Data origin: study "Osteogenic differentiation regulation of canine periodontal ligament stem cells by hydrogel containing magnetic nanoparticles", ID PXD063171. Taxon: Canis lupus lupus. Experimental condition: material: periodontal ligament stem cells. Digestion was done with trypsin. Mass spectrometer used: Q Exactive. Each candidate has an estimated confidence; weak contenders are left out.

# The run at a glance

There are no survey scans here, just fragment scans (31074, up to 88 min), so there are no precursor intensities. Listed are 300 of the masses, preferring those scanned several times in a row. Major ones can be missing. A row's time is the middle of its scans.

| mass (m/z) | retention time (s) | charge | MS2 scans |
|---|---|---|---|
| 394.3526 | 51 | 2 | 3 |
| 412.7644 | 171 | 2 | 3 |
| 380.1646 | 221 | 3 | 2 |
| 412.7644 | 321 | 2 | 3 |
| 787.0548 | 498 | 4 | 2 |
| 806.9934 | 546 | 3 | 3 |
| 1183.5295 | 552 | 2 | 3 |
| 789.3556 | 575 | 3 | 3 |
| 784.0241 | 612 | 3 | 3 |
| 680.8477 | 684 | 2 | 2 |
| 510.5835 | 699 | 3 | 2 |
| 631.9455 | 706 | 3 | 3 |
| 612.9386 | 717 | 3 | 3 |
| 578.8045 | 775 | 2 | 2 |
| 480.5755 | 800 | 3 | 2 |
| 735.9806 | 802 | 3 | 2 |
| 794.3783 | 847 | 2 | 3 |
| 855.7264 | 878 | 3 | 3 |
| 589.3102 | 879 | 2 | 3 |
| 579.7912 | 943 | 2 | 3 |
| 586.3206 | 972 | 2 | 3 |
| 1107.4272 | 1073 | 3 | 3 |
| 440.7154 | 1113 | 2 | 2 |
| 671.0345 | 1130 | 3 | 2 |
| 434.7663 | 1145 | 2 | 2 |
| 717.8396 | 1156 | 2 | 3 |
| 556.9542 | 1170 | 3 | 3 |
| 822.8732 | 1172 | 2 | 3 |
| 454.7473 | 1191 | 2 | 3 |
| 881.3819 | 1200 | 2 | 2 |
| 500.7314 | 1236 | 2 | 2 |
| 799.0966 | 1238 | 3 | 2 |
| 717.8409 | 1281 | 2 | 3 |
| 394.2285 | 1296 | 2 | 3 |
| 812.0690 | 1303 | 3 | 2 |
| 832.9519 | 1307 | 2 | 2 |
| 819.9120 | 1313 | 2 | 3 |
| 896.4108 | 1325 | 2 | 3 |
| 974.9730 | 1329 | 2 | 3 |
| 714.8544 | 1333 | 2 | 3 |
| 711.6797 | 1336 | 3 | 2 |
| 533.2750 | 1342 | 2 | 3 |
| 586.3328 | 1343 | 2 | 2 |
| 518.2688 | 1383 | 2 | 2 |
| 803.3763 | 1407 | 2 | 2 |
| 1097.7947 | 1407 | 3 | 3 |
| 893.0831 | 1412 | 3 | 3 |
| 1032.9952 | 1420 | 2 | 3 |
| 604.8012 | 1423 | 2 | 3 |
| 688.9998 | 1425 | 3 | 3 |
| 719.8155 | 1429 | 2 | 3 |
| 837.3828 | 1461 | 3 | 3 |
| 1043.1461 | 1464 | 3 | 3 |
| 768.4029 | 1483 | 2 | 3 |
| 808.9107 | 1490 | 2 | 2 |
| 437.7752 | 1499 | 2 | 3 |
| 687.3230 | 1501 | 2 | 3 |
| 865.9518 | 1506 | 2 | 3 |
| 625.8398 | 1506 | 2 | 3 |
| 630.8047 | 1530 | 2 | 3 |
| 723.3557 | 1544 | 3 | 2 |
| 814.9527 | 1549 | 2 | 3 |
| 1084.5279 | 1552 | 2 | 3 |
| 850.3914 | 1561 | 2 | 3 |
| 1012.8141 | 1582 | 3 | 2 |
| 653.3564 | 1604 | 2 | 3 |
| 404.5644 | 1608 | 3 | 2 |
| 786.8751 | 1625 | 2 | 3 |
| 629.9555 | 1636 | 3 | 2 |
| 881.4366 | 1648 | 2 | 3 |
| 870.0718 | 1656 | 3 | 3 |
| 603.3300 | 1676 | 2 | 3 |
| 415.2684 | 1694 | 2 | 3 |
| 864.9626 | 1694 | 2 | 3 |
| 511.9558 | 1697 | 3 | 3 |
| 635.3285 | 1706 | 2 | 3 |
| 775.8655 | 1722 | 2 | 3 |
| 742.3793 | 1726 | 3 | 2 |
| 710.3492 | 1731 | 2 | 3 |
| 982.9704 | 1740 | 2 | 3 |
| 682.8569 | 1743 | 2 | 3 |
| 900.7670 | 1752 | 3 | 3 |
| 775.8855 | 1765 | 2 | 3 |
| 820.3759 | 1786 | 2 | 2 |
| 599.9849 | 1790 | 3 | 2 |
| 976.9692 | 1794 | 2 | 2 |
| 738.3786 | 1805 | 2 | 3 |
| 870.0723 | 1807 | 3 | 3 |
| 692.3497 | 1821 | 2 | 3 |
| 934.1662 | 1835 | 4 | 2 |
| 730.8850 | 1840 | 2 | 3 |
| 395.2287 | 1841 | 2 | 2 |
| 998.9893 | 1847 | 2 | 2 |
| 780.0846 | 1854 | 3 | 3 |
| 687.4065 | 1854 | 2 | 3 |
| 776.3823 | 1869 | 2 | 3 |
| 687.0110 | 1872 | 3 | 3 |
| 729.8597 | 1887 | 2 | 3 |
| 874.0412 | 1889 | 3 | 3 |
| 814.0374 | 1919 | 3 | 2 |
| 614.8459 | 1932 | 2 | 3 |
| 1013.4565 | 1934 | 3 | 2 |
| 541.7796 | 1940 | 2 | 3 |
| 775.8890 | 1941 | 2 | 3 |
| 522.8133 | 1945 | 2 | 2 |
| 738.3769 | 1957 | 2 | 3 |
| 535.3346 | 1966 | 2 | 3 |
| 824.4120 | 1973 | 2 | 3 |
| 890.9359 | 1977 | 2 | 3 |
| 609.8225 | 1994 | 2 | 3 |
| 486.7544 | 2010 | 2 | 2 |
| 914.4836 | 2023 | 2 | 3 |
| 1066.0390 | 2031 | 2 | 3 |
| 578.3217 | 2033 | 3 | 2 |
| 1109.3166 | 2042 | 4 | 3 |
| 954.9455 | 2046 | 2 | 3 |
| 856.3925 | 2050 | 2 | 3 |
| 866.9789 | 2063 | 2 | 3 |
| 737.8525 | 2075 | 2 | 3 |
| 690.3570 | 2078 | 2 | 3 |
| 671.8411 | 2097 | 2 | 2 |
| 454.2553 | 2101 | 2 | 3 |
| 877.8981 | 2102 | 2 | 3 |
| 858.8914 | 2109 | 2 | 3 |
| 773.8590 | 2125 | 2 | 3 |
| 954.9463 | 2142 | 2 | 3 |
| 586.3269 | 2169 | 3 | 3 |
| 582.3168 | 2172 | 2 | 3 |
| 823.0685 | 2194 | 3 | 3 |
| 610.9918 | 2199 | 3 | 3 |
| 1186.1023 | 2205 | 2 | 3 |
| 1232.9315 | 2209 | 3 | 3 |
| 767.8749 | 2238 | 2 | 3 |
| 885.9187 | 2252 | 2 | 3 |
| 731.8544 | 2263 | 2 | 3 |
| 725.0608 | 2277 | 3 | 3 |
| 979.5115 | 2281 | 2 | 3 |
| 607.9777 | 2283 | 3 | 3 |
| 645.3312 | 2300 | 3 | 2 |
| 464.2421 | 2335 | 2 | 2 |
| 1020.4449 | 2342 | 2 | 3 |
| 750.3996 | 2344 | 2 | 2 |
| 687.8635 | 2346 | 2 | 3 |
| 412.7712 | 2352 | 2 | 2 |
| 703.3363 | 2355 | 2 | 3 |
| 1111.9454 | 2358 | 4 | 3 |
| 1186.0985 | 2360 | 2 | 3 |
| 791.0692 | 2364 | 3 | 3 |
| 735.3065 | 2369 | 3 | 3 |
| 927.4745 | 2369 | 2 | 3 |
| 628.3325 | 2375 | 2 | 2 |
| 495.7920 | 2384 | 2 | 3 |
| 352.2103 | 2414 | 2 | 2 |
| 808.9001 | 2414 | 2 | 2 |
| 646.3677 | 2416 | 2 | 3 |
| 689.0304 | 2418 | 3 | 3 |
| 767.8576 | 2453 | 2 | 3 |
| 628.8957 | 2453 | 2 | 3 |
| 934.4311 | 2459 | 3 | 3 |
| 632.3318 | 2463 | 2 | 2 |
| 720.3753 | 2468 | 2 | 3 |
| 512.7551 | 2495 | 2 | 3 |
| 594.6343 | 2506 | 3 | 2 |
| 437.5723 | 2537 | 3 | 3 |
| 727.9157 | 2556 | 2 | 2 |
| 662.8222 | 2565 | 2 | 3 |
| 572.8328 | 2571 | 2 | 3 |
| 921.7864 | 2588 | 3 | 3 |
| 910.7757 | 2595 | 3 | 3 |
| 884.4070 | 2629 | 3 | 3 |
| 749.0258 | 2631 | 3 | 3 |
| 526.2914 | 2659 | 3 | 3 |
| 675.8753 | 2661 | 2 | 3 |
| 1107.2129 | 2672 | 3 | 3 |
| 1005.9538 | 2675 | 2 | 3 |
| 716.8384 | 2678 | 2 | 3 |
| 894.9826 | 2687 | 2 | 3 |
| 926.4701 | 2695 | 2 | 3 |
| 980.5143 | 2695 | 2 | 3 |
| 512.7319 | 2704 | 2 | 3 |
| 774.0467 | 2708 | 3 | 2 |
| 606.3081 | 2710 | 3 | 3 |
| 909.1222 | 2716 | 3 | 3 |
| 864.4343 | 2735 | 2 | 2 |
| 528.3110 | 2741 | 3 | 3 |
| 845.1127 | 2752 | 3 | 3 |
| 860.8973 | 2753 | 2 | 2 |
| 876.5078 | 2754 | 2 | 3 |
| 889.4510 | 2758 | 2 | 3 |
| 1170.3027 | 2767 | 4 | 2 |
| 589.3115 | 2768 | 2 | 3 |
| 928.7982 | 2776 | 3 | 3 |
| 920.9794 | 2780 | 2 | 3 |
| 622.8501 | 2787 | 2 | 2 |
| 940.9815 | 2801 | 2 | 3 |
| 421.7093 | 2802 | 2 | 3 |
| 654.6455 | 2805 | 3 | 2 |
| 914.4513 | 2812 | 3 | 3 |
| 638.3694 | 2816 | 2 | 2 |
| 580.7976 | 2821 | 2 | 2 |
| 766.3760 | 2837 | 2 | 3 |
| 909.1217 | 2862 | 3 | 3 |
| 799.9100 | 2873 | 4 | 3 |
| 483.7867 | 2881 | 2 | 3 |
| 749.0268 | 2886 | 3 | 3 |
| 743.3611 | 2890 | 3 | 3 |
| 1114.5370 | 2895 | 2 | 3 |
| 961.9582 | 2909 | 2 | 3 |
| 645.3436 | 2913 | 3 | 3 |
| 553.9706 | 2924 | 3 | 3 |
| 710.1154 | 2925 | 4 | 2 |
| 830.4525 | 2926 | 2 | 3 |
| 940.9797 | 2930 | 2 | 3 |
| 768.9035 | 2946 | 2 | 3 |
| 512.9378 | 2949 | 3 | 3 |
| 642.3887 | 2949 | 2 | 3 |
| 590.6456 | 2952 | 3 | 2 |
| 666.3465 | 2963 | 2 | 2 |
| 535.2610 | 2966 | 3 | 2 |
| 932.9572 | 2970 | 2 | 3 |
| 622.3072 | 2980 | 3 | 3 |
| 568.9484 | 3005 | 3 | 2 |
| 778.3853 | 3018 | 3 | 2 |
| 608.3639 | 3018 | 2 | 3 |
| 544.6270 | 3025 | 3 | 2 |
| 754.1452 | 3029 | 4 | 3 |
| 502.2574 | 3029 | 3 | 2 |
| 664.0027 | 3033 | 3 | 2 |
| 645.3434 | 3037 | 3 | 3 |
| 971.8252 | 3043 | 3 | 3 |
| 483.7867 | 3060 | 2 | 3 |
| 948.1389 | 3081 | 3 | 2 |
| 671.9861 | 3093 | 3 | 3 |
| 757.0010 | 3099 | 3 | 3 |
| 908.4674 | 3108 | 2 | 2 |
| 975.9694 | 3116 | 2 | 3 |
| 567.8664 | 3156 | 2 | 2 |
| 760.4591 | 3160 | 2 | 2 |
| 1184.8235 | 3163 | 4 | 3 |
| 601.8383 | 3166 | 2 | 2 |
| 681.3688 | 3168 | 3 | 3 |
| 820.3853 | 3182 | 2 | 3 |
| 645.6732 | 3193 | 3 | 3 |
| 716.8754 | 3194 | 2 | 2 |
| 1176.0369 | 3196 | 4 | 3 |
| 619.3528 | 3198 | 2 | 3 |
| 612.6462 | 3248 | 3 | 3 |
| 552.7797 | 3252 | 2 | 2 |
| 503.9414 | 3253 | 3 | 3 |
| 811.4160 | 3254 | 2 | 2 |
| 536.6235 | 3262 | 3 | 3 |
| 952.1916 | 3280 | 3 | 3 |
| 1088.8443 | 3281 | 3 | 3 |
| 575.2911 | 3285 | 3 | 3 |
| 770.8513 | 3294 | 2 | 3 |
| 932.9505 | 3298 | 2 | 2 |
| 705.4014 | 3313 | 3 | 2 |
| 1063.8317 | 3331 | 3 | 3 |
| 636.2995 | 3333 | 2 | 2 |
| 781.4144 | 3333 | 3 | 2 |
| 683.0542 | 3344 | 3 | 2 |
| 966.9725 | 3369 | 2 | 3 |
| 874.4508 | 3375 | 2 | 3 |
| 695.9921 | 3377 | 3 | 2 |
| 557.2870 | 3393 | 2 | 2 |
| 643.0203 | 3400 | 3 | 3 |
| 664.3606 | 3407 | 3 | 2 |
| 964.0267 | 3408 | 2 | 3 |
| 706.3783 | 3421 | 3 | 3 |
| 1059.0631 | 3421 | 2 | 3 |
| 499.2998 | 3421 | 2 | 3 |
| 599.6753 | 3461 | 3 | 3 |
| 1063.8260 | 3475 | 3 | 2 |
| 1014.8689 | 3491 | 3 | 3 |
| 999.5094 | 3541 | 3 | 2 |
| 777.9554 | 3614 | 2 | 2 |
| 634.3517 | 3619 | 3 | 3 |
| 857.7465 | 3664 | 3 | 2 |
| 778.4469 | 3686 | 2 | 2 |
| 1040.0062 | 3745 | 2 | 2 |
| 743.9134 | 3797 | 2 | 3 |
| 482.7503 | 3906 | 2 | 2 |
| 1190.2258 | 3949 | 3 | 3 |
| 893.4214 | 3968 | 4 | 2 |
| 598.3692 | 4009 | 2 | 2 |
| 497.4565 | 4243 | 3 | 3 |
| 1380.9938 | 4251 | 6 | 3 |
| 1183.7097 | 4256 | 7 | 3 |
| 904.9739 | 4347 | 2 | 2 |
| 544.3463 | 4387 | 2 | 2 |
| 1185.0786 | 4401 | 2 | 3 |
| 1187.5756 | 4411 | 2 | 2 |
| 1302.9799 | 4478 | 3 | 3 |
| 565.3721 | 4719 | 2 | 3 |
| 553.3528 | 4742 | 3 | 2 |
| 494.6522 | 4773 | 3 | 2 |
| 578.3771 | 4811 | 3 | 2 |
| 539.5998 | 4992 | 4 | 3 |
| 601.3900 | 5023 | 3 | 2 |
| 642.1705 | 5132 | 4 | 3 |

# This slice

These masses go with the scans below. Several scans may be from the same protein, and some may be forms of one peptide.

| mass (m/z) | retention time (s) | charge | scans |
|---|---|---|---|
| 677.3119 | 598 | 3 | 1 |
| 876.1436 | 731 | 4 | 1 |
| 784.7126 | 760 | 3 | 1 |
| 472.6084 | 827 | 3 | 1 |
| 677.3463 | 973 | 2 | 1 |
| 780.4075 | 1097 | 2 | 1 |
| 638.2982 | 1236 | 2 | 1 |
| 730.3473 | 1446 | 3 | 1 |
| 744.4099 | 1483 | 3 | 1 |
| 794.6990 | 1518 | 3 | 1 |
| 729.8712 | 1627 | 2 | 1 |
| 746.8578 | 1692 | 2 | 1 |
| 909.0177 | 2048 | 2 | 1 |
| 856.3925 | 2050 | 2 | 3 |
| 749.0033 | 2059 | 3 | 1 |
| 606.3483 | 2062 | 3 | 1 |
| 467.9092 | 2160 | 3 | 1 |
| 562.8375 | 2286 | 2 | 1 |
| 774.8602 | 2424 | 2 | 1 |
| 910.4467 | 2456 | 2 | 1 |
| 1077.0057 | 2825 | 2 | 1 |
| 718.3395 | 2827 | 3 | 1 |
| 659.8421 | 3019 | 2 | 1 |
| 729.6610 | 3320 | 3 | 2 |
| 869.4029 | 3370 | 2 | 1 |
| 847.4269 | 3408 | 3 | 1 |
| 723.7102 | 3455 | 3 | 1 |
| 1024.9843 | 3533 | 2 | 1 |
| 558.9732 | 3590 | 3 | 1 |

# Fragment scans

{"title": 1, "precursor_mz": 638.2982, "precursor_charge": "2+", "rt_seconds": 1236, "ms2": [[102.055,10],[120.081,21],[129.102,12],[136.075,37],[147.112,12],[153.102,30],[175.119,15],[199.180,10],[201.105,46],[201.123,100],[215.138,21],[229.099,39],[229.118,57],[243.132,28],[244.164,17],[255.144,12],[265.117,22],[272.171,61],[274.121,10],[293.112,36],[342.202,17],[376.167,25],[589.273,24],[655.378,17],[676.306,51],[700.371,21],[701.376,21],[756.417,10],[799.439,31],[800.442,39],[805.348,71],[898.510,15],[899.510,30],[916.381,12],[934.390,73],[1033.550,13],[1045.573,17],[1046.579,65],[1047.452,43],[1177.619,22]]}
First choice: DILEESGMEPR (confidence 0.99)
Protein: CAAX prenyl protease (ZMPSTE24, A0A8C0P0T9)
Matched peaks: 201.123 = a2, 934.390 = y8, 805.348 = y7, 272.171 = y2, 229.118 = b2, 676.306 = y6, 243.132 = internal-LE, 589.273 = y5, 215.138 = internal-LE-CO, 342.202 = b3, 175.119 = y1, 255.144 = y2-NH3, 916.381 = y8-H2O, 102.055 = Imm-E
Apparently also in the isolation window: PMFVVNTNVPR (2+, m/z 637.34): 229.099 = b2, 376.167 = b3, 700.371 = y6, 799.439 = y7, 898.510 = y8, 1045.573 = y9

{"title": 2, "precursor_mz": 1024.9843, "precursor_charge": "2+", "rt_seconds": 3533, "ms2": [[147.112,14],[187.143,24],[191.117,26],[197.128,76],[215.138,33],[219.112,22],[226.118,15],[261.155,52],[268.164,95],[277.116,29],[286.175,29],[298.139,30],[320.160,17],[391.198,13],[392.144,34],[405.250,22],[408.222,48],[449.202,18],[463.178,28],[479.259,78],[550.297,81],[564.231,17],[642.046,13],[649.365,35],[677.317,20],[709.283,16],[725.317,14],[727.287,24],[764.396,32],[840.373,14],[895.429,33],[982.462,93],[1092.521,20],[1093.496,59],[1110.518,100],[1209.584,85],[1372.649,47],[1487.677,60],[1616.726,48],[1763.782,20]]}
First choice: ITAFEDYVQSMDVAAFNK (confidence 0.99)
Protein: Elongation factor 1-beta (EEF1B2, A0A8P0TTN3)
Matched peaks: 1110.518 = y10, 268.164 = b3-H2O, 982.462 = y9, 1209.584 = y11, 550.297 = y5, 479.259 = y4, 197.128 = b2-H2O, 1487.677 = y13, 1093.496 = y10-NH3, 261.155 = y2, 408.222 = y3, 1616.726 = y14, 1372.649 = y12, 649.365 = y6, 392.144 = internal-FED, 895.429 = y8, 215.138 = b2, 764.396 = y7, 277.116 = internal-FE, 286.175 = b3, 463.178 = internal-AFED, 191.117 = internal-AF-CO, 187.143 = a2, 219.112 = internal-AF, 677.317 = b6, 1763.782 = y15, 449.202 = internal-TAFE, 320.160 = internal-TAF, 840.373 = b7, 147.112 = y1, 391.198 = y3-NH3

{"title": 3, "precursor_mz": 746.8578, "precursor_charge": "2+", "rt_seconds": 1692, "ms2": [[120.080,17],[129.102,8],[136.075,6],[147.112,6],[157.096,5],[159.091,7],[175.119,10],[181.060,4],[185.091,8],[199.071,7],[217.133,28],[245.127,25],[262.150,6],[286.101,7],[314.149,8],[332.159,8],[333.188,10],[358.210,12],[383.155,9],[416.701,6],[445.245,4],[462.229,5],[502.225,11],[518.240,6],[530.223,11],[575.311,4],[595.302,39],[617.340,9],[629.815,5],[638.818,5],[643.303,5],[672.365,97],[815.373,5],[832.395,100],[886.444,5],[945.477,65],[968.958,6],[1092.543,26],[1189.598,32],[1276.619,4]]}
First choice: ESSPFLC(+57.02)PLEASR (confidence 0.99)
Protein: Phosphatidylcholine-sterol acyltransferase (SLC12A4, A0A8C0SJ23)
Matched peaks: 832.395 = y7, 672.365 = y6, 945.477 = y8, 595.302 = y10(2+), 1189.598 = y10, 217.133 = internal-PF-CO, 1092.543 = y9, 245.127 = internal-PF, 120.080 = Imm-F, 358.210 = internal-PFL, 530.223 = b5-H2O, 333.188 = y3, 175.119 = y1, 383.155 = b4-H2O, 332.159 = internal-SPF, 185.091 = internal-SP, 314.149 = internal-SPF-H2O, 199.071 = b2-H2O, 286.101 = b3-H2O, 518.240 = internal-PFLC(+57.02), 262.150 = y2, 416.701 = y7(2+), 629.815 = y11-H2O(2+), 638.818 = y11(2+), 462.229 = y4, 157.096 = internal-SP-CO, 815.373 = y7-NH3, 643.303 = b6-H2O, 445.245 = internal-SPFL, 575.311 = y5, 1276.619 = y11

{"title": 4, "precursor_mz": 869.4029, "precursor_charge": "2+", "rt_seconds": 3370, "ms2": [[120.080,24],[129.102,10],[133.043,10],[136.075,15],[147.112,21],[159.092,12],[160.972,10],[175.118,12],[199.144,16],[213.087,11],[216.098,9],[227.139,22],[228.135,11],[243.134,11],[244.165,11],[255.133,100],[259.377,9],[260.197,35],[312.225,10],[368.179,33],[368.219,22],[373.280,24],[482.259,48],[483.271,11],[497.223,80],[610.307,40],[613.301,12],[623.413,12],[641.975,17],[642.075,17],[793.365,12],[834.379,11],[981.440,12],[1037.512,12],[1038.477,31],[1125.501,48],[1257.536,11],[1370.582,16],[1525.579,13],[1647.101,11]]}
First choice: (+26.02)-IDINMSGFNETDDLK (confidence 0.90)
Protein: Plastin-3 (PLS3, A0A8I3P7Y0)
Matched peaks: 255.133 = b2, 482.259 = b4, 1125.501 = y10, 260.197 = y2, 1038.477 = y9, 120.080 = Imm-F, 368.219 = b3, 227.139 = a2, 147.112 = y1, 1370.582 = y12, 981.440 = y8, 613.301 = b5, 228.135 = internal-IN, 834.379 = y7, 129.102 = y1-H2O

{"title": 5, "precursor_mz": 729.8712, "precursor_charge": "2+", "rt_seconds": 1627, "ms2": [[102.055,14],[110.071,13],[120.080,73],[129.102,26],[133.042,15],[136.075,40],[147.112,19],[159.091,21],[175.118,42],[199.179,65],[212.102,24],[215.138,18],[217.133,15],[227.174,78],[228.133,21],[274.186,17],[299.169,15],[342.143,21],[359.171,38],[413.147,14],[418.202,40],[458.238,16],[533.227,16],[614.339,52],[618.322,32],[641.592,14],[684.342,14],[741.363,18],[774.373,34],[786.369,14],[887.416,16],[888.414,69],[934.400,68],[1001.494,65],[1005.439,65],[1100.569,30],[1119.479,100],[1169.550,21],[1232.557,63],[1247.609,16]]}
First choice: ILLNAC(+57.02)C(+57.02)PGWVR (confidence 0.99)
Protein: Carbonyl reductase [NADPH] 1 (A0A8C0PH65)
Matched peaks: 1119.479 = y9, 227.174 = b2, 934.400 = y7, 199.179 = a2, 1005.439 = y8, 1232.557 = y10, 614.339 = y5, 175.118 = y1, 774.373 = y6, 159.091 = Imm-W, 228.133 = internal-LN, 274.186 = y2, 133.042 = Imm-C(cam), 299.169 = internal-LNA

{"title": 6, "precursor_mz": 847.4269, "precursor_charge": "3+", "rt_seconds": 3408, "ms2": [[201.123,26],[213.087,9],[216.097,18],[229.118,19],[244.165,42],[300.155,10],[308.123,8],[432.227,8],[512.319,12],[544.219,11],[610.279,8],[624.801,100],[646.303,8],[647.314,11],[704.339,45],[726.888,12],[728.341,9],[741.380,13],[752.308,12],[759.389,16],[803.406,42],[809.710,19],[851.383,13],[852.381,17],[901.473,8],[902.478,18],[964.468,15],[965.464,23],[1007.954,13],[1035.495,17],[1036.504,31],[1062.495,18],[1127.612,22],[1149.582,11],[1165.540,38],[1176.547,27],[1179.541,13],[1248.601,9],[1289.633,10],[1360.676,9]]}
First choice: SQTESLLISGYALNC(+57.02)VVGSQGMPK with an M+1 precursor (confidence 0.99)
Protein: T-complex protein 1 subunit alpha (TCP1, A0A8C0NFB2)
Matched peaks: 704.339 = y7, 244.165 = y2, 803.406 = y8, 1176.547 = y11, 1062.495 = y10, 902.478 = y9, 216.097 = b2, 759.389 = b7, 741.380 = b7-H2O, 647.314 = y6, 1289.633 = y12, 1360.676 = y13, 646.303 = b6, 308.123 = internal-SGY, 432.227 = y4

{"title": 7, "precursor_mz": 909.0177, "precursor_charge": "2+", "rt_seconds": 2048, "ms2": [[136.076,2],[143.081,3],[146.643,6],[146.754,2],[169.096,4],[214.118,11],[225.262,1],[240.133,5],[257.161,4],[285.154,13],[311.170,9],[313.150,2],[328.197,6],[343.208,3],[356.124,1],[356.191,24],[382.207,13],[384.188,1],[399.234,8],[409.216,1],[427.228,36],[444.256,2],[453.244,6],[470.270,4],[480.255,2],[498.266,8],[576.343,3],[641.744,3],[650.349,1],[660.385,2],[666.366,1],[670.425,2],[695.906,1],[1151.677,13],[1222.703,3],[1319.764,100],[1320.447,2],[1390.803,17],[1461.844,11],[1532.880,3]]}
First choice: AAAAAAAPAPAAEILLTPAR (confidence 0.99)
Protein: Integral membrane protein 2 (A0A8C0TJI9)
Matched peaks: 1319.764 = y13, 427.228 = b6, 356.191 = b5, 1390.803 = y14, 285.154 = b4, 1151.677 = y11, 1461.844 = y15, 214.118 = b3, 311.170 = internal-AAAP, 498.266 = b7, 399.234 = a6, 328.197 = a5, 240.133 = internal-AAP, 169.096 = internal-AP, 257.161 = a4, 470.270 = a7, 1532.880 = y16, 1222.703 = y12, 343.208 = y3, 576.343 = y11(2+), 143.081 = b2, 444.256 = y4, 670.425 = y6, 480.255 = b7-H2O, 660.385 = y13(2+), 695.906 = y14(2+), 409.216 = b6-H2O, 666.366 = b9

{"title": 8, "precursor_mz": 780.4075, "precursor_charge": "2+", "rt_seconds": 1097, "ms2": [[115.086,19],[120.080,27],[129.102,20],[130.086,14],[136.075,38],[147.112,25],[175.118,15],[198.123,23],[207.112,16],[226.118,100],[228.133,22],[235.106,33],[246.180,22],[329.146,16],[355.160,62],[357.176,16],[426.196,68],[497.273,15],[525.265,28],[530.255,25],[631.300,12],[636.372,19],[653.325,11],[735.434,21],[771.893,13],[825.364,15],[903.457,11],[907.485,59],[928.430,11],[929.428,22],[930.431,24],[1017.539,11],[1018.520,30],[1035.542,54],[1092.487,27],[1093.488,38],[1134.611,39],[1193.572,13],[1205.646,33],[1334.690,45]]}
First choice: PQEAVQGDVGSFVVK (confidence 0.99)
Protein: 2-hydroxyacyl-CoA lyase 2 (ILVBL, A0A8C0PC91)
Matched peaks: 226.118 = b2, 426.196 = b4, 355.160 = b3, 907.485 = y9, 1035.542 = y10, 1334.690 = y13, 1134.611 = y11, 1205.646 = y12, 235.106 = internal-SF, 1018.520 = y10-NH3, 525.265 = b5, 120.080 = Imm-F, 147.112 = y1, 198.123 = a2, 246.180 = y2, 228.133 = internal-VQ, 735.434 = y7, 129.102 = y1-H2O, 636.372 = y6, 329.146 = internal-QEA, 207.112 = internal-SF-CO, 825.364 = b8, 497.273 = a5, 130.086 = y1-NH3, 771.893 = precursor-NH3(2+), 653.325 = b6, 1017.539 = y10-H2O

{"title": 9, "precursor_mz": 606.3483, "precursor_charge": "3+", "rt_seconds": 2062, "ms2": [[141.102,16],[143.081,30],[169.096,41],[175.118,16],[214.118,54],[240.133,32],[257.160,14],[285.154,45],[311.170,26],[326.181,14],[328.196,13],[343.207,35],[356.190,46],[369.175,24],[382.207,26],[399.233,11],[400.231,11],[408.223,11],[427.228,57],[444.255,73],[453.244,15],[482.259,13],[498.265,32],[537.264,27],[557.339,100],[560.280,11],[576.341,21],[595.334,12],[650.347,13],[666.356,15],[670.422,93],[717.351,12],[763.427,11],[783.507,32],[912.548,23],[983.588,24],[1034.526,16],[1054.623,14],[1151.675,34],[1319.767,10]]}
The same neutral mass as scan 7, in a different charge state and at about the same time. The peaks in common include that scan's b7, b9, y3, y4, y6, y11, y11(2+) and y13.
First choice: AAAAAAAPAPAAEILLTPAR (confidence 0.99)
Protein: Integral membrane protein 2 (A0A8C0TJI9)
Matched peaks: 557.339 = y5, 670.422 = y6, 444.255 = y4, 427.228 = b6, 214.118 = b3, 356.190 = b5, 285.154 = b4, 169.096 = internal-AP, 343.207 = y3, 1151.675 = y11, 498.265 = b7, 240.133 = internal-AAP, 783.507 = y7, 143.081 = b2, 537.264 = internal-PAPAAE, 311.170 = internal-AAAP, 369.175 = internal-PAAE, 983.588 = y9, 912.548 = y8, 576.341 = y11(2+), 175.118 = y1, 1034.526 = b13, 141.102 = internal-AP-CO, 666.356 = b9, 326.181 = y3-NH3, 257.160 = a4, 1054.623 = y10, 328.196 = a5, 482.259 = internal-PAAEI, 408.223 = internal-PAPAA, 399.233 = a6, 1319.767 = y13

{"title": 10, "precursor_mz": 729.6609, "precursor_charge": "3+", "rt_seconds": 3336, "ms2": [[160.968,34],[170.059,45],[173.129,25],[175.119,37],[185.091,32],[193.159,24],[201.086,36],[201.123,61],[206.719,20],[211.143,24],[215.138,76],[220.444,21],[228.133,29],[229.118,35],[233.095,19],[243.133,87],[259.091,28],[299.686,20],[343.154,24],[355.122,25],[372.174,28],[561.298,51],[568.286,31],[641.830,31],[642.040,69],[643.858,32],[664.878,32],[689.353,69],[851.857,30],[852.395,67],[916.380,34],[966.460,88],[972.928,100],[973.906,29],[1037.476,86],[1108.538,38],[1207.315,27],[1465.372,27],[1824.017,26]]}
First choice: no confident match

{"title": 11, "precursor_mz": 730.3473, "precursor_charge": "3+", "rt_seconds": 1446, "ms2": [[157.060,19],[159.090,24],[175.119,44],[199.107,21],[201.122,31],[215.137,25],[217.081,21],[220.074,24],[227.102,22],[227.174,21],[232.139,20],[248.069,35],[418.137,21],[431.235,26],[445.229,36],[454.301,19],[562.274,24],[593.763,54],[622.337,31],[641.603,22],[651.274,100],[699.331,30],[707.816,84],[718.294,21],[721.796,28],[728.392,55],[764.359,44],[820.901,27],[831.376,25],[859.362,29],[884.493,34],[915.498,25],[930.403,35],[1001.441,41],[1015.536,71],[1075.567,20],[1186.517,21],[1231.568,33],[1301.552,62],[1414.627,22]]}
First choice: C(+57.02)SSTLLLLN(+0.98)GQAAC(+57.02)HMAQGR (confidence 0.99)
Protein: Coatomer subunit epsilon (COPE, A0A8C0TIL2)
Matched peaks: 651.274 = y12(2+), 707.816 = y13(2+), 1301.552 = y12, 593.763 = y11(2+), 175.119 = y1, 764.359 = y14(2+), 1001.441 = y9, 930.403 = y8, 248.069 = b2, 699.331 = y6, 859.362 = y7, 820.901 = y15(2+), 431.235 = y4, 215.137 = internal-TL, 562.274 = y5, 220.074 = a2, 1414.627 = y13, 1186.517 = y11, 227.174 = internal-LL, 418.137 = b4-H2O, 232.139 = y2

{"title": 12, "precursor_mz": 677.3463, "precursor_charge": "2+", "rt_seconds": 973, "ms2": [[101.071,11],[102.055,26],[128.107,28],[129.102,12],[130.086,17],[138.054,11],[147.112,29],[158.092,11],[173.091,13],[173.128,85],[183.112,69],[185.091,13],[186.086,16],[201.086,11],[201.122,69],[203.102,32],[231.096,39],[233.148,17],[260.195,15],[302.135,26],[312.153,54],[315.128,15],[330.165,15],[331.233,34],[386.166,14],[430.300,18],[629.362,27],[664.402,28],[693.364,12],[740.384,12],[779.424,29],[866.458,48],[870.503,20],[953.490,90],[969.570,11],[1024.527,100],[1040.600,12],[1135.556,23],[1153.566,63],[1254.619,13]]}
First choice: VTEASSDSFVAIK (confidence 0.99)
Protein: UBX domain-containing protein 4 (UBXN4, A0A8C0SKX6)
Matched peaks: 1024.527 = y10, 953.490 = y9, 173.128 = a2, 183.112 = b2-H2O, 201.122 = b2, 1153.566 = y11, 312.153 = b3-H2O, 866.458 = y8, 231.096 = internal-TE, 331.233 = y3, 203.102 = internal-TE-CO, 147.112 = y1, 779.424 = y7, 664.402 = y6, 102.055 = Imm-E, 302.135 = internal-TEA, 1135.556 = y11-H2O, 430.300 = y4, 130.086 = y1-NH3, 330.165 = b3, 260.195 = y2, 1254.619 = y12, 173.091 = internal-EA-CO, 129.102 = y1-H2O, 201.086 = internal-EA

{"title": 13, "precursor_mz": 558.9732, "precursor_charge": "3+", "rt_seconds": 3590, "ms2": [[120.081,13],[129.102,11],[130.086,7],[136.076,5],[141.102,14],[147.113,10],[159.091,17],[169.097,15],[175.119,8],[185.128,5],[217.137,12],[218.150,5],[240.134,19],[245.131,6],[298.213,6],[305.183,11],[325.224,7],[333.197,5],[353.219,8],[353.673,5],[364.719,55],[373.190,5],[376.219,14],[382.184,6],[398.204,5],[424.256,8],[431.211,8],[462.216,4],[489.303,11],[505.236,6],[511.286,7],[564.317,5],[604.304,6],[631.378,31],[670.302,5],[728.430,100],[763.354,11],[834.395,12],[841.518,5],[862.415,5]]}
First choice: MLWFQGAIPAAIASAK (confidence 0.99)
Protein: UBX domain-containing protein 4 (UBXN4, A0A8C0SKX6)
Matched peaks: 728.430 = y8, 364.719 = y8(2+), 631.378 = y7, 240.134 = internal-PAA, 159.091 = Imm-W, 169.097 = internal-PA, 376.219 = y4, 141.102 = internal-PA-CO, 120.081 = Imm-F, 217.137 = a2, 834.395 = b7, 489.303 = y5, 129.102 = y1-H2O, 763.354 = b6, 305.183 = y3, 147.113 = y1, 424.256 = internal-PAAIA, 431.211 = b3, 353.219 = internal-AIPA, 130.086 = y1-NH3, 511.286 = internal-PAAIAS, 245.131 = b2, 841.518 = y9, 185.128 = internal-AI, 218.150 = y2, 462.216 = internal-WFQ

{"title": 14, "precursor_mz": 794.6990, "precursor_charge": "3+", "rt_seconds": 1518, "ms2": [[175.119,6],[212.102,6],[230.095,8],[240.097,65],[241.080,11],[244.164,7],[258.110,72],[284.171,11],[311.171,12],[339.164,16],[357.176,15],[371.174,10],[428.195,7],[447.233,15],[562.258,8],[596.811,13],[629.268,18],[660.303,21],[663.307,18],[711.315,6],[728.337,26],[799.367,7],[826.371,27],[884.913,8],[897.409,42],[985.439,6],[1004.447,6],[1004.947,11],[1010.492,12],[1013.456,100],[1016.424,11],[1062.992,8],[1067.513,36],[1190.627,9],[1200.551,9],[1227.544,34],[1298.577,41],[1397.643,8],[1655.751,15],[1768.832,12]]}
First choice: EQVPC(+57.02)LGSNVAC(+57.02)GLAYTDYHK (confidence 0.99)
Protein: 2-hydroxyacyl-CoA lyase 2 (ILVBL, A0A8C0PC91)
Matched peaks: 1013.456 = y18(2+), 258.110 = b2, 240.097 = b2-H2O, 897.409 = y7, 1298.577 = y11, 1067.513 = y9, 1227.544 = y10, 826.371 = y6, 629.268 = internal-PC(+57.02)LGSN, 663.307 = y5, 339.164 = b3-H2O, 447.233 = y3, 1655.751 = y15, 357.176 = b3, 1768.832 = y16, 1010.492 = y8, 241.080 = b2-NH3, 284.171 = y2, 1004.947 = y18-NH3(2+), 371.174 = internal-PC(+57.02)L, 1062.992 = y19(2+), 884.913 = y16(2+), 1397.643 = y12, 562.258 = y4, 428.195 = internal-PC(+57.02)LG, 1004.447 = y18-H2O(2+), 985.439 = b9

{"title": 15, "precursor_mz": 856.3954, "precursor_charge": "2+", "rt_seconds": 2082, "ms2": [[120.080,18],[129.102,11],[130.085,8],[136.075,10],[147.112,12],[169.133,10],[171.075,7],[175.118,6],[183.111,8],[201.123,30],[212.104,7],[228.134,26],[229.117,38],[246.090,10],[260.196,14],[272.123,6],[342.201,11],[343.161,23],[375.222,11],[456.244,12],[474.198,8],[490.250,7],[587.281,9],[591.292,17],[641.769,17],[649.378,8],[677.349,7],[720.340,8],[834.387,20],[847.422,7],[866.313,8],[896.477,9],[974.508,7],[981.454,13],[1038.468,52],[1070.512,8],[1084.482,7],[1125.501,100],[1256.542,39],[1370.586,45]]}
Relative to scan 4, this peptide measures about 26.02 Da lighter. Shared peaks include that scan's y1, y2, y7, y8, y9, y10 and y12. Moved by the same mass: scan 4's b2 to 229.117, b3 to 342.201, b4 to 456.244, b5 to 587.281.
First choice: IDINMSGFNETDDLK (confidence 0.99)
Protein: Plastin-3 (PLS3, A0A8I3P7Y0)
Matched peaks: 1125.501 = y10, 1038.468 = y9, 1370.586 = y12, 1256.542 = y11, 229.117 = b2, 201.123 = a2, 228.134 = internal-IN, 343.161 = internal-DIN, 834.387 = y7, 120.080 = Imm-F, 591.292 = y5, 260.196 = y2, 981.454 = y8, 456.244 = b4, 147.112 = y1, 129.102 = y1-H2O, 342.201 = b3, 375.222 = y3, 246.090 = internal-NM, 587.281 = b5, 720.340 = y6, 474.198 = internal-DINM, 130.085 = y1-NH3, 490.250 = y4

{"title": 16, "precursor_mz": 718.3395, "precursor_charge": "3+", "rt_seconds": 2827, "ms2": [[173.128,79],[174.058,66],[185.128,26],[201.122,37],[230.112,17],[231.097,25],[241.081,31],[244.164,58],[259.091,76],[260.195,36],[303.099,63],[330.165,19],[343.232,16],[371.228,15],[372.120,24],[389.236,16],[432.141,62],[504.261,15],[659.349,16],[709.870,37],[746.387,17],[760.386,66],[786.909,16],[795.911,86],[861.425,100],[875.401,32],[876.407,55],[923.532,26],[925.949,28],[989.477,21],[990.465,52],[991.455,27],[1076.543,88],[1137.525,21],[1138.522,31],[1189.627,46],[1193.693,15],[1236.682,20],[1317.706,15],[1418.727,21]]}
First choice: (+42.01)-MEEMATTQISKDELDELK (confidence 0.99)
Protein: Plastin-3 (PLS3, A0A8I3P7Y0)
Matched peaks: 861.425 = y7, 1076.543 = y9, 795.911 = y14(2+), 173.128 = internal-IS-CO, 259.091 = internal-EE, 760.386 = y13(2+), 174.058 = b1, 303.099 = b2, 432.141 = b3, 990.465 = y17(2+), 1189.627 = y10, 201.122 = internal-IS, 709.870 = y12(2+), 260.195 = y2, 241.081 = internal-EE-H2O, 925.949 = y16(2+), 231.097 = internal-EE-CO, 1418.727 = y12, 746.387 = y6, 230.112 = internal-TQ, 659.349 = y11(2+), 786.909 = y14-H2O(2+), 389.236 = y3, 371.228 = y3-H2O, 504.261 = y4

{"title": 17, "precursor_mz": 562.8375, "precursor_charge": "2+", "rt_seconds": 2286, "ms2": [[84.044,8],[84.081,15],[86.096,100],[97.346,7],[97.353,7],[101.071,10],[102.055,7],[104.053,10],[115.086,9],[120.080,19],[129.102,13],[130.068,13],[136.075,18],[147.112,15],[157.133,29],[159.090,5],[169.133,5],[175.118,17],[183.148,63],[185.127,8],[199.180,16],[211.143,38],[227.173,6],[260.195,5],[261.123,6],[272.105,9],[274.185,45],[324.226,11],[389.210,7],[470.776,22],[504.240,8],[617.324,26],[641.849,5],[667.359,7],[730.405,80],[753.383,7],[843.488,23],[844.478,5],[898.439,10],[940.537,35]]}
First choice: ALPILLDDVR (confidence 0.99)
Protein: Soluble scavenger receptor cysteine-rich domain-containing protein SSC5D (HHIPL1, A0A8I3MUV6)
Matched peaks: 86.096 = Imm-L/I, 730.405 = y6, 183.148 = internal-LP-CO, 274.185 = y2, 211.143 = internal-LP, 940.537 = y8, 157.133 = a2, 617.324 = y5, 843.488 = y7, 470.776 = y8(2+), 175.118 = y1, 199.180 = internal-IL-CO, 324.226 = internal-LPI, 185.127 = b2, 504.240 = y4, 667.359 = internal-PILLDD, 389.210 = y3, 227.173 = internal-IL

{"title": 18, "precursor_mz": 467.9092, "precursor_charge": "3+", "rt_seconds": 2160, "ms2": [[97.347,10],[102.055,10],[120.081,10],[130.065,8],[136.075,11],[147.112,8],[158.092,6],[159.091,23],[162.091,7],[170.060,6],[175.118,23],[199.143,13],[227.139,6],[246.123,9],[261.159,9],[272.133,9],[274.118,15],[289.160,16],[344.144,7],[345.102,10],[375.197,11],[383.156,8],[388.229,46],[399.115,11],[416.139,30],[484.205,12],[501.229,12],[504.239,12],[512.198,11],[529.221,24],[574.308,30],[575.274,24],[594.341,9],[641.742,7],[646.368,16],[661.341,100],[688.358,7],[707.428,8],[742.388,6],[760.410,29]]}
First choice: ANDDIIVSWVNR (confidence 0.99)
Protein: Plastin-3 (PLS3, A0A8I3P7Y0)
Matched peaks: 661.341 = y5, 388.229 = y3, 574.308 = y4, 416.139 = b4, 760.410 = y6, 529.221 = b5, 175.118 = y1, 159.091 = Imm-W, 289.160 = y2, 274.118 = internal-SW, 501.229 = a5, 399.115 = b4-NH3, 512.198 = b5-NH3, 345.102 = internal-NDD, 246.123 = internal-SW-CO, 272.133 = y2-NH3, 344.144 = internal-DDI, 158.092 = a2
Apparently also in the isolation window: EAEAMALLAEAER (3+, m/z 468.57): 375.197 = y3, 504.239 = y4, 575.274 = y5, 688.358 = y6

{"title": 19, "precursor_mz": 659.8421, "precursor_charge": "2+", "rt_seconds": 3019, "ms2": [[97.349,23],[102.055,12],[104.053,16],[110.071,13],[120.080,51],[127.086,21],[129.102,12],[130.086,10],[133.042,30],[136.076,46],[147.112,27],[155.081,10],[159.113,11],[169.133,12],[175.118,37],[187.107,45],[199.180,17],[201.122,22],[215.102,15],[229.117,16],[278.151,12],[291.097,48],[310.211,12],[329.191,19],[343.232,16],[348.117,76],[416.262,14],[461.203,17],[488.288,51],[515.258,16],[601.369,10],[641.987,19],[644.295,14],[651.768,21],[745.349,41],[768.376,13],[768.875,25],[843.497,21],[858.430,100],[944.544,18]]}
First choice: DVC(+57.02)TELLPLMK (confidence 0.99)
Protein: Carbonyl reductase [NADPH] 1 (A0A8C0PH65)
Matched peaks: 488.288 = y4, 187.107 = a2, 133.042 = Imm-C(cam), 147.112 = y1, 843.497 = y7, 944.544 = y8, 104.053 = Imm-M, 215.102 = b2, 102.055 = Imm-E, 129.102 = y1-H2O, 278.151 = y2, 130.086 = y1-NH3, 601.369 = y5

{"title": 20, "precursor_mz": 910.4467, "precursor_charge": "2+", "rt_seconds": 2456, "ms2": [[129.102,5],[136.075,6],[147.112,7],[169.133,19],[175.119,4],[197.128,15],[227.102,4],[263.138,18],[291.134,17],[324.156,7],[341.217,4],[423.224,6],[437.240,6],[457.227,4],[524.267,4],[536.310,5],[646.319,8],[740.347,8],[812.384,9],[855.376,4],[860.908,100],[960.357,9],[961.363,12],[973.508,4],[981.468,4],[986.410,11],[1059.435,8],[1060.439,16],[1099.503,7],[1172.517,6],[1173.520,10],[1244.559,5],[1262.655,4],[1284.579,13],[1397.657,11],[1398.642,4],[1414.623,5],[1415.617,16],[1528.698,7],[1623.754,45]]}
First choice: VPPELGQIMDSETFEK (confidence 0.99)
Protein: CAAX prenyl protease (ZMPSTE24, A0A8C0P0T9)
Matched peaks: 860.908 = y15(2+), 1623.754 = y14, 169.133 = a2, 197.128 = b2, 1284.579 = y11, 986.410 = y8, 1397.657 = b13, 812.384 = y14(2+), 740.347 = y6, 147.112 = y1, 324.156 = internal-PPE, 1099.503 = y9, 423.224 = b4, 437.240 = internal-PPEL, 129.102 = y1-H2O, 536.310 = b5, 855.376 = y7, 227.102 = internal-PE, 524.267 = y4

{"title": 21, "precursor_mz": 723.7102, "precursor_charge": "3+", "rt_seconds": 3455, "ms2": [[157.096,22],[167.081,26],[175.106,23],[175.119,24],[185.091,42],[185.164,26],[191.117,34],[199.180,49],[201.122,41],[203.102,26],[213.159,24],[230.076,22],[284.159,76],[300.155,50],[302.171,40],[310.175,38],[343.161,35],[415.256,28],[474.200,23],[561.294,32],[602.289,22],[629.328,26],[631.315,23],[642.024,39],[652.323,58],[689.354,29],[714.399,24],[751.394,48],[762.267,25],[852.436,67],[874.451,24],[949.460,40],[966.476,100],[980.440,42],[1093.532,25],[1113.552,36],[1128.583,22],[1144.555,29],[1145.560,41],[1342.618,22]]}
First choice: TTVLLADINDFNTVNEVYK (confidence 0.99)
Protein: 2-iminobutanoate/2-iminopropanoate deaminase (RIDA, A0A8C0RLY7)
Matched peaks: 966.476 = y8, 284.159 = b3-H2O, 852.436 = y7, 652.323 = y5, 300.155 = internal-LAD, 751.394 = y6, 185.091 = b2-H2O, 201.122 = internal-TV, 302.171 = b3, 949.460 = y8-NH3, 310.175 = y2, 1113.552 = y9, 343.161 = internal-DIN, 415.256 = b4, 185.164 = internal-VL-CO, 203.102 = b2, 213.159 = internal-VL, 714.399 = b7, 175.106 = a2, 1342.618 = y11, 230.076 = internal-ND

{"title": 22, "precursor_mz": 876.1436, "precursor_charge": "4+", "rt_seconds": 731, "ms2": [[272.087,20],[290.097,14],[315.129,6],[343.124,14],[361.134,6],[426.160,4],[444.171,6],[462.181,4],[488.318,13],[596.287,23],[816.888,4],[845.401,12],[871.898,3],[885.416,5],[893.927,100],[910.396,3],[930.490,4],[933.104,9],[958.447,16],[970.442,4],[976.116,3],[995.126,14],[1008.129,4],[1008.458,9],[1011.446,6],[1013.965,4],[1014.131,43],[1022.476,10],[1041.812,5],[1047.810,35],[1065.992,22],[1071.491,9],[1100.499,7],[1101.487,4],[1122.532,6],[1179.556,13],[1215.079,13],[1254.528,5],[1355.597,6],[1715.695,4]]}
First choice: SDSATGGESSGHANLSQEPGGC(+57.02)SNQRPTEDLTVR (confidence 0.99)
Protein: UBX domain-containing protein 4 (UBXN4, A0A8C0SKX6)
Matched peaks: 893.927 = y16(2+), 1014.131 = y29(3+), 1047.810 = y30(3+), 596.287 = y16(3+), 1065.992 = y19(2+), 272.087 = b3-H2O, 958.447 = y17(2+), 343.124 = b4-H2O, 995.126 = y28(3+), 290.097 = b3, 488.318 = y4, 1179.556 = y21(2+), 1215.079 = y22(2+), 845.401 = y15(2+), 1022.476 = y18(2+), 933.104 = y26(3+), 1071.491 = y31(3+), 1100.499 = y32(3+), 1122.532 = y20(2+), 361.134 = b4, 444.171 = b5-H2O, 885.416 = y16-NH3(2+), 816.888 = y14(2+), 462.181 = b5, 930.490 = y8, 1013.965 = y18-NH3(2+), 1715.695 = b18, 976.116 = y27(3+)

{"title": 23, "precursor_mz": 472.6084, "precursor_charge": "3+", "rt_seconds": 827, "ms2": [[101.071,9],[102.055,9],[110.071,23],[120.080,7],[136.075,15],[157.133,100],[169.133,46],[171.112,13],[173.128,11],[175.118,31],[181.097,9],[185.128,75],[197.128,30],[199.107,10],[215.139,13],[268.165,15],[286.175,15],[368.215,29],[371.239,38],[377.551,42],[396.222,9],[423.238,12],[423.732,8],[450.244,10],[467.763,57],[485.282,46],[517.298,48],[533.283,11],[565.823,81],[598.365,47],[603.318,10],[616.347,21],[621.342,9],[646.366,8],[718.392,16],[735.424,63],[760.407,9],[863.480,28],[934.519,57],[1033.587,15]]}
First choice: ALTPVAQHLNPVR (confidence 0.99)
Protein: 2-hydroxyacyl-CoA lyase 2 (ILVBL, A0A8C0PC91)
Matched peaks: 157.133 = a2, 565.823 = y10(2+), 185.128 = b2, 735.424 = y6, 467.763 = y8(2+), 934.519 = y8, 517.298 = y9(2+), 598.365 = y5, 485.282 = y4, 169.133 = internal-PV-CO, 377.551 = y10(3+), 371.239 = y3, 175.118 = y1, 197.128 = internal-PV, 368.215 = y6(2+), 863.480 = y7, 110.071 = Imm-H, 616.347 = y11(2+), 718.392 = y6-NH3, 1033.587 = y9, 286.175 = b3, 268.165 = b3-H2O, 215.139 = internal-LT, 171.112 = internal-VA, 533.283 = internal-PVAQH, 450.244 = internal-AQHL, 199.107 = internal-TP, 396.222 = internal-PVAQ, 181.097 = internal-TP-H2O, 101.071 = Imm-Q, 646.366 = internal-PVAQHL, 423.732 = y7-NH3(2+)

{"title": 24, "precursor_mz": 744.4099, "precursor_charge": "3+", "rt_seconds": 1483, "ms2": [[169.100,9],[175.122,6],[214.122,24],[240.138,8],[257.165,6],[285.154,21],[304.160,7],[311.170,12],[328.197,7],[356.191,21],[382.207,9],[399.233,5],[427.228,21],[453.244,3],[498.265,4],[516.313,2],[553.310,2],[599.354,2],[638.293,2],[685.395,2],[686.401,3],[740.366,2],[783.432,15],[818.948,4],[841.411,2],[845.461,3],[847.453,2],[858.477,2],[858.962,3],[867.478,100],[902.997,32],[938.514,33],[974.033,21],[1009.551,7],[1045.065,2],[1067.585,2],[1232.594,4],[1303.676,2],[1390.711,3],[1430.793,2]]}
Relative to scan 9, this peptide measures about 414.18 Da heavier. Recurring here: scan 9's b4, b5, b6 and b7. Moved by the same mass, divided by the ion's charge: scan 9's y11(2+) to 783.432 (y14(2+) here).
First choice: AAAAAAAPAPAAEILLTPAREER (confidence 0.99)
Protein: Integral membrane protein 2 (A0A8C0TJI9)
Matched peaks: 867.478 = y16(2+), 938.514 = y18(2+), 902.997 = y17(2+), 356.191 = b5, 427.228 = b6, 974.033 = y19(2+), 285.154 = b4, 783.432 = y14(2+), 311.170 = internal-AAAP, 328.197 = a5, 1009.551 = y20(2+), 304.160 = y2, 399.233 = a6, 498.265 = b7, 818.948 = y15(2+), 858.962 = y16-NH3(2+), 858.477 = y16-H2O(2+), 740.366 = y6-NH3, 599.354 = y10(2+), 1045.065 = y21(2+), 1067.585 = y9-NH3, 841.411 = y7-NH3

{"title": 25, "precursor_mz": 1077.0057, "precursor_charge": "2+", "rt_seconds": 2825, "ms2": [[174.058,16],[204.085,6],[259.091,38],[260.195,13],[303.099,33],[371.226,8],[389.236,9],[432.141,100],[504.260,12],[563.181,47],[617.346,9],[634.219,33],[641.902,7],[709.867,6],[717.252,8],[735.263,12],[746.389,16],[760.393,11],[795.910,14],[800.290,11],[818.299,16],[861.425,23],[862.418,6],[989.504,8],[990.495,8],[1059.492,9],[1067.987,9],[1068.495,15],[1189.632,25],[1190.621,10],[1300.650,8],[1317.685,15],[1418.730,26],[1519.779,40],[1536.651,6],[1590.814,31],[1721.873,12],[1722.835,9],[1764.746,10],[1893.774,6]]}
The same neutral mass as scan 16, in a different charge state and at about the same time. The peaks in common include scan 16's y4, y6, y7, y10, y12, y12(2+), y13(2+) and y14(2+).
First choice: (+42.01)-MEEMATTQISKDELDELK (confidence 0.99)
Protein: Plastin-3 (PLS3, A0A8I3P7Y0)
Matched peaks: 432.141 = b3, 563.181 = b4, 1519.779 = y13, 259.091 = internal-EE, 303.099 = b2, 634.219 = b5, 1590.814 = y14, 1418.730 = y12, 1189.632 = y10, 861.425 = y7, 818.299 = b7-H2O, 174.058 = b1, 746.389 = y6, 1068.495 = precursor-NH3(2+), 1317.685 = y11, 795.910 = y14(2+), 260.195 = y2, 735.263 = b6, 1721.873 = y15, 504.260 = y4, 760.393 = y13(2+), 1764.746 = b15, 1067.987 = precursor-H2O(2+), 617.346 = y5, 389.236 = y3, 989.504 = y8, 717.252 = b6-H2O, 371.226 = y3-H2O, 1300.650 = y11-NH3, 1536.651 = b13, 709.867 = y12(2+)

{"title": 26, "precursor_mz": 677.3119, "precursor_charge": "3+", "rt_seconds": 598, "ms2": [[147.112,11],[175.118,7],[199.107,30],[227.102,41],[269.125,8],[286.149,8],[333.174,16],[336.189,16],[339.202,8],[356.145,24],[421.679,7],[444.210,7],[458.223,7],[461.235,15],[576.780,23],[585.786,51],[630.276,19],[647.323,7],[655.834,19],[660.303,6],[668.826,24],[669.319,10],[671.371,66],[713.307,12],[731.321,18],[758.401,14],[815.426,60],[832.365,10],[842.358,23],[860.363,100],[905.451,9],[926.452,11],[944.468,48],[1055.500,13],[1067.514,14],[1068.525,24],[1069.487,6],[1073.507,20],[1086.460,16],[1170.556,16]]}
First choice: KAEEGDTEPEEGSPLQGEK (confidence 0.99)
Protein: Trans-golgi network protein 2 (TGOLN2, A0A8P0PFT0)
Matched peaks: 860.363 = b8, 671.371 = y6, 815.426 = y8, 585.786 = y11(2+), 944.468 = y9, 227.102 = internal-EP, 199.107 = internal-EP-CO, 356.145 = internal-EPE, 842.358 = b8-H2O, 576.780 = y11-H2O(2+), 1073.507 = y10, 630.276 = b6, 731.321 = b7, 333.174 = y3, 336.189 = y6(2+), 1170.556 = y11, 1086.460 = b10, 461.235 = y4, 758.401 = y7, 1055.500 = y10-H2O, 713.307 = b7-H2O, 147.112 = y1, 926.452 = y9-H2O, 832.365 = a8, 339.202 = internal-PLQ, 444.210 = y4-NH3, 421.679 = b8-H2O(2+), 458.223 = b4

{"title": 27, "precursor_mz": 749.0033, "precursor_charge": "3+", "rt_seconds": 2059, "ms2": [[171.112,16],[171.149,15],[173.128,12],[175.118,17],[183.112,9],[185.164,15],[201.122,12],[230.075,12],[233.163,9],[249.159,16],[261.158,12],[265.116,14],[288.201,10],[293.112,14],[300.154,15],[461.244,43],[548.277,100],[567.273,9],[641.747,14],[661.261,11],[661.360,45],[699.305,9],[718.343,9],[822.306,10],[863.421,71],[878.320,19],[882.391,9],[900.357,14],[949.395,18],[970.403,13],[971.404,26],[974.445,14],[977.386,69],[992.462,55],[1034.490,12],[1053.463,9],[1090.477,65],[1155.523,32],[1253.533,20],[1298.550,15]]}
First choice: DNFFHC(+57.02)GVLYEDSLSSQAR (confidence 0.99)
Protein: Integral membrane protein 2 (A0A8C0TJI9)
Matched peaks: 548.277 = y5, 863.421 = y8, 977.386 = b8, 1090.477 = b9, 992.462 = y9, 661.360 = y6, 461.244 = y4, 1155.523 = y10, 1253.533 = b10, 878.320 = b7, 949.395 = a8, 175.118 = y1, 265.116 = internal-YE-CO, 974.445 = y9-H2O, 293.112 = internal-YE, 201.122 = internal-SL, 173.128 = internal-SL-CO, 230.075 = b2, 661.261 = b5, 183.112 = internal-SL-H2O

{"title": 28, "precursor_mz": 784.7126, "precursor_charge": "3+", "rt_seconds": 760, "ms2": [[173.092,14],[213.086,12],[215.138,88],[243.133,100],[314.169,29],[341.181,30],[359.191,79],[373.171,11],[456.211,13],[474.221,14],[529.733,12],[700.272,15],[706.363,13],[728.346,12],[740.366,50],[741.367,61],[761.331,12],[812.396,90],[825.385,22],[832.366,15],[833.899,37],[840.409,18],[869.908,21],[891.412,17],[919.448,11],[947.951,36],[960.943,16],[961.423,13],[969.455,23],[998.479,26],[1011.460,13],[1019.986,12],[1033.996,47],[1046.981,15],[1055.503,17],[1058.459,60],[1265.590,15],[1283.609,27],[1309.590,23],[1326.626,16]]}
First choice: no peptide assigned

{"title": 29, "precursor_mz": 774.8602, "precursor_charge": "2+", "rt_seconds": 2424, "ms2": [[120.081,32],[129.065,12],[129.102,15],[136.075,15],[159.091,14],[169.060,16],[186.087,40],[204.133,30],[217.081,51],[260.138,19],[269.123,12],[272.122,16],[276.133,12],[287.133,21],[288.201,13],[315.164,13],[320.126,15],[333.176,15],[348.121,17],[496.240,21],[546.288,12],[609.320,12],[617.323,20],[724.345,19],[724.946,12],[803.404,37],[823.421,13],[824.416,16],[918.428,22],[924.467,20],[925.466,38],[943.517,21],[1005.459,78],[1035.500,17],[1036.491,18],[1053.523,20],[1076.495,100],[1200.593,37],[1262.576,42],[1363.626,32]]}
First choice: GQTWASDWAEELR (confidence 0.99)
Protein: 2-hydroxyacyl-CoA lyase 2 (ILVBL, A0A8C0PC91)
Matched peaks: 1076.495 = y9, 1005.459 = y8, 1262.576 = y10, 186.087 = b2, 803.404 = y6, 1363.626 = y11, 918.428 = y7, 287.133 = b3, 617.323 = y5, 169.060 = b2-NH3, 159.091 = Imm-W, 288.201 = y2, 269.123 = b3-H2O, 546.288 = y4

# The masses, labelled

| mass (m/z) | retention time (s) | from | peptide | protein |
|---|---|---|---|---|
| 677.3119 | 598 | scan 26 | KAEEGDTEPEEGSPLQGEK | TGOLN2 |
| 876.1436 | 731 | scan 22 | SDSATGGESSGHANLSQEPGGC(+57.02)SNQRPTEDLTVR | UBXN4 |
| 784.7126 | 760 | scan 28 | unknown | - |
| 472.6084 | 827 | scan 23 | ALTPVAQHLNPVR | ILVBL |
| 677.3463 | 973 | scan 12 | VTEASSDSFVAIK | UBXN4 |
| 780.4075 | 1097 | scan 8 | PQEAVQGDVGSFVVK | ILVBL |
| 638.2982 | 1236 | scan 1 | DILEESGMEPR | ZMPSTE24 |
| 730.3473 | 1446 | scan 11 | C(+57.02)SSTLLLLN(+0.98)GQAAC(+57.02)HMAQGR | COPE |
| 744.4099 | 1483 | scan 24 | AAAAAAAPAPAAEILLTPAREER | Integral membrane protein 2 (A0A8C0TJI9) |
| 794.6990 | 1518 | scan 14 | EQVPC(+57.02)LGSNVAC(+57.02)GLAYTDYHK | ILVBL |
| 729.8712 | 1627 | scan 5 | ILLNAC(+57.02)C(+57.02)PGWVR | Carbonyl reductase [NADPH] 1 (A0A8C0PH65) |
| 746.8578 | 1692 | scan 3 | ESSPFLC(+57.02)PLEASR | SLC12A4 |
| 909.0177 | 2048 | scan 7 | AAAAAAAPAPAAEILLTPAR | Integral membrane protein 2 (A0A8C0TJI9) |
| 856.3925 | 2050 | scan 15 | IDINMSGFNETDDLK | PLS3 |
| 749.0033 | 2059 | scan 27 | DNFFHC(+57.02)GVLYEDSLSSQAR | Integral membrane protein 2 (A0A8C0TJI9) |
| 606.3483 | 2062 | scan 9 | AAAAAAAPAPAAEILLTPAR | Integral membrane protein 2 (A0A8C0TJI9) |
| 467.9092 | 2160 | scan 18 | ANDDIIVSWVNR | PLS3 |
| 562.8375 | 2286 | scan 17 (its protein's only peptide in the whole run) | ALPILLDDVR | HHIPL1 (rests on one peptide) |
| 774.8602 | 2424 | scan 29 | GQTWASDWAEELR | ILVBL |
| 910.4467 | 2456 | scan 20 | VPPELGQIMDSETFEK | ZMPSTE24 |
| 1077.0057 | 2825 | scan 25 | (+42.01)-MEEMATTQISKDELDELK | PLS3 |
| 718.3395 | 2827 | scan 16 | (+42.01)-MEEMATTQISKDELDELK | PLS3 |
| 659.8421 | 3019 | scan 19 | DVC(+57.02)TELLPLMK | Carbonyl reductase [NADPH] 1 (A0A8C0PH65) |
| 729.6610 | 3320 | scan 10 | unknown | - |
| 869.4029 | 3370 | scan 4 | (+26.02)-IDINMSGFNETDDLK | PLS3 |
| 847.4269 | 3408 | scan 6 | SQTESLLISGYALNC(+57.02)VVGSQGMPK with an M+1 precursor | TCP1 |
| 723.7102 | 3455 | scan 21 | TTVLLADINDFNTVNEVYK | RIDA |
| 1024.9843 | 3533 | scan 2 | ITAFEDYVQSMDVAAFNK | EEF1B2 |
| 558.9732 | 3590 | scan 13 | MLWFQGAIPAAIASAK | UBXN4 |

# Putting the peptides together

- Scans 1 and 20: 2 peptides of CAAX prenyl protease (ZMPSTE24, A0A8C0P0T9). These scans cover residues 51-66 and 293-303 of its 475 residues.
- Scans 4, 15, 16, 18 and 25: 3 peptides of Plastin-3 (PLS3, A0A8I3P7Y0). These scans cover residues 1-18, 330-344 and 528-539 of its 664 residues.
- Scans 5 and 19: 2 peptides of Carbonyl reductase [NADPH] 1 (A0A8C0PH65). These scans cover residues 120-130 and 221-232 of its 552 residues.
- Scans 7, 9, 24 and 27: 3 peptides of Integral membrane protein 2 (A0A8C0TJI9). These scans cover residues 21-43 and 91-109 of its 321 residues.
- Scans 8, 14, 23 and 29: 4 peptides of 2-hydroxyacyl-CoA lyase 2 (ILVBL, A0A8C0PC91). These scans cover residues 390-404, 411-423, 437-449 and 557-577 of its 632 residues.
- Scans 12, 13 and 22: 3 peptides of UBX domain-containing protein 4 (UBXN4, A0A8C0SKX6). These scans cover residues 1-16, 45-57 and 165-198 of its 507 residues.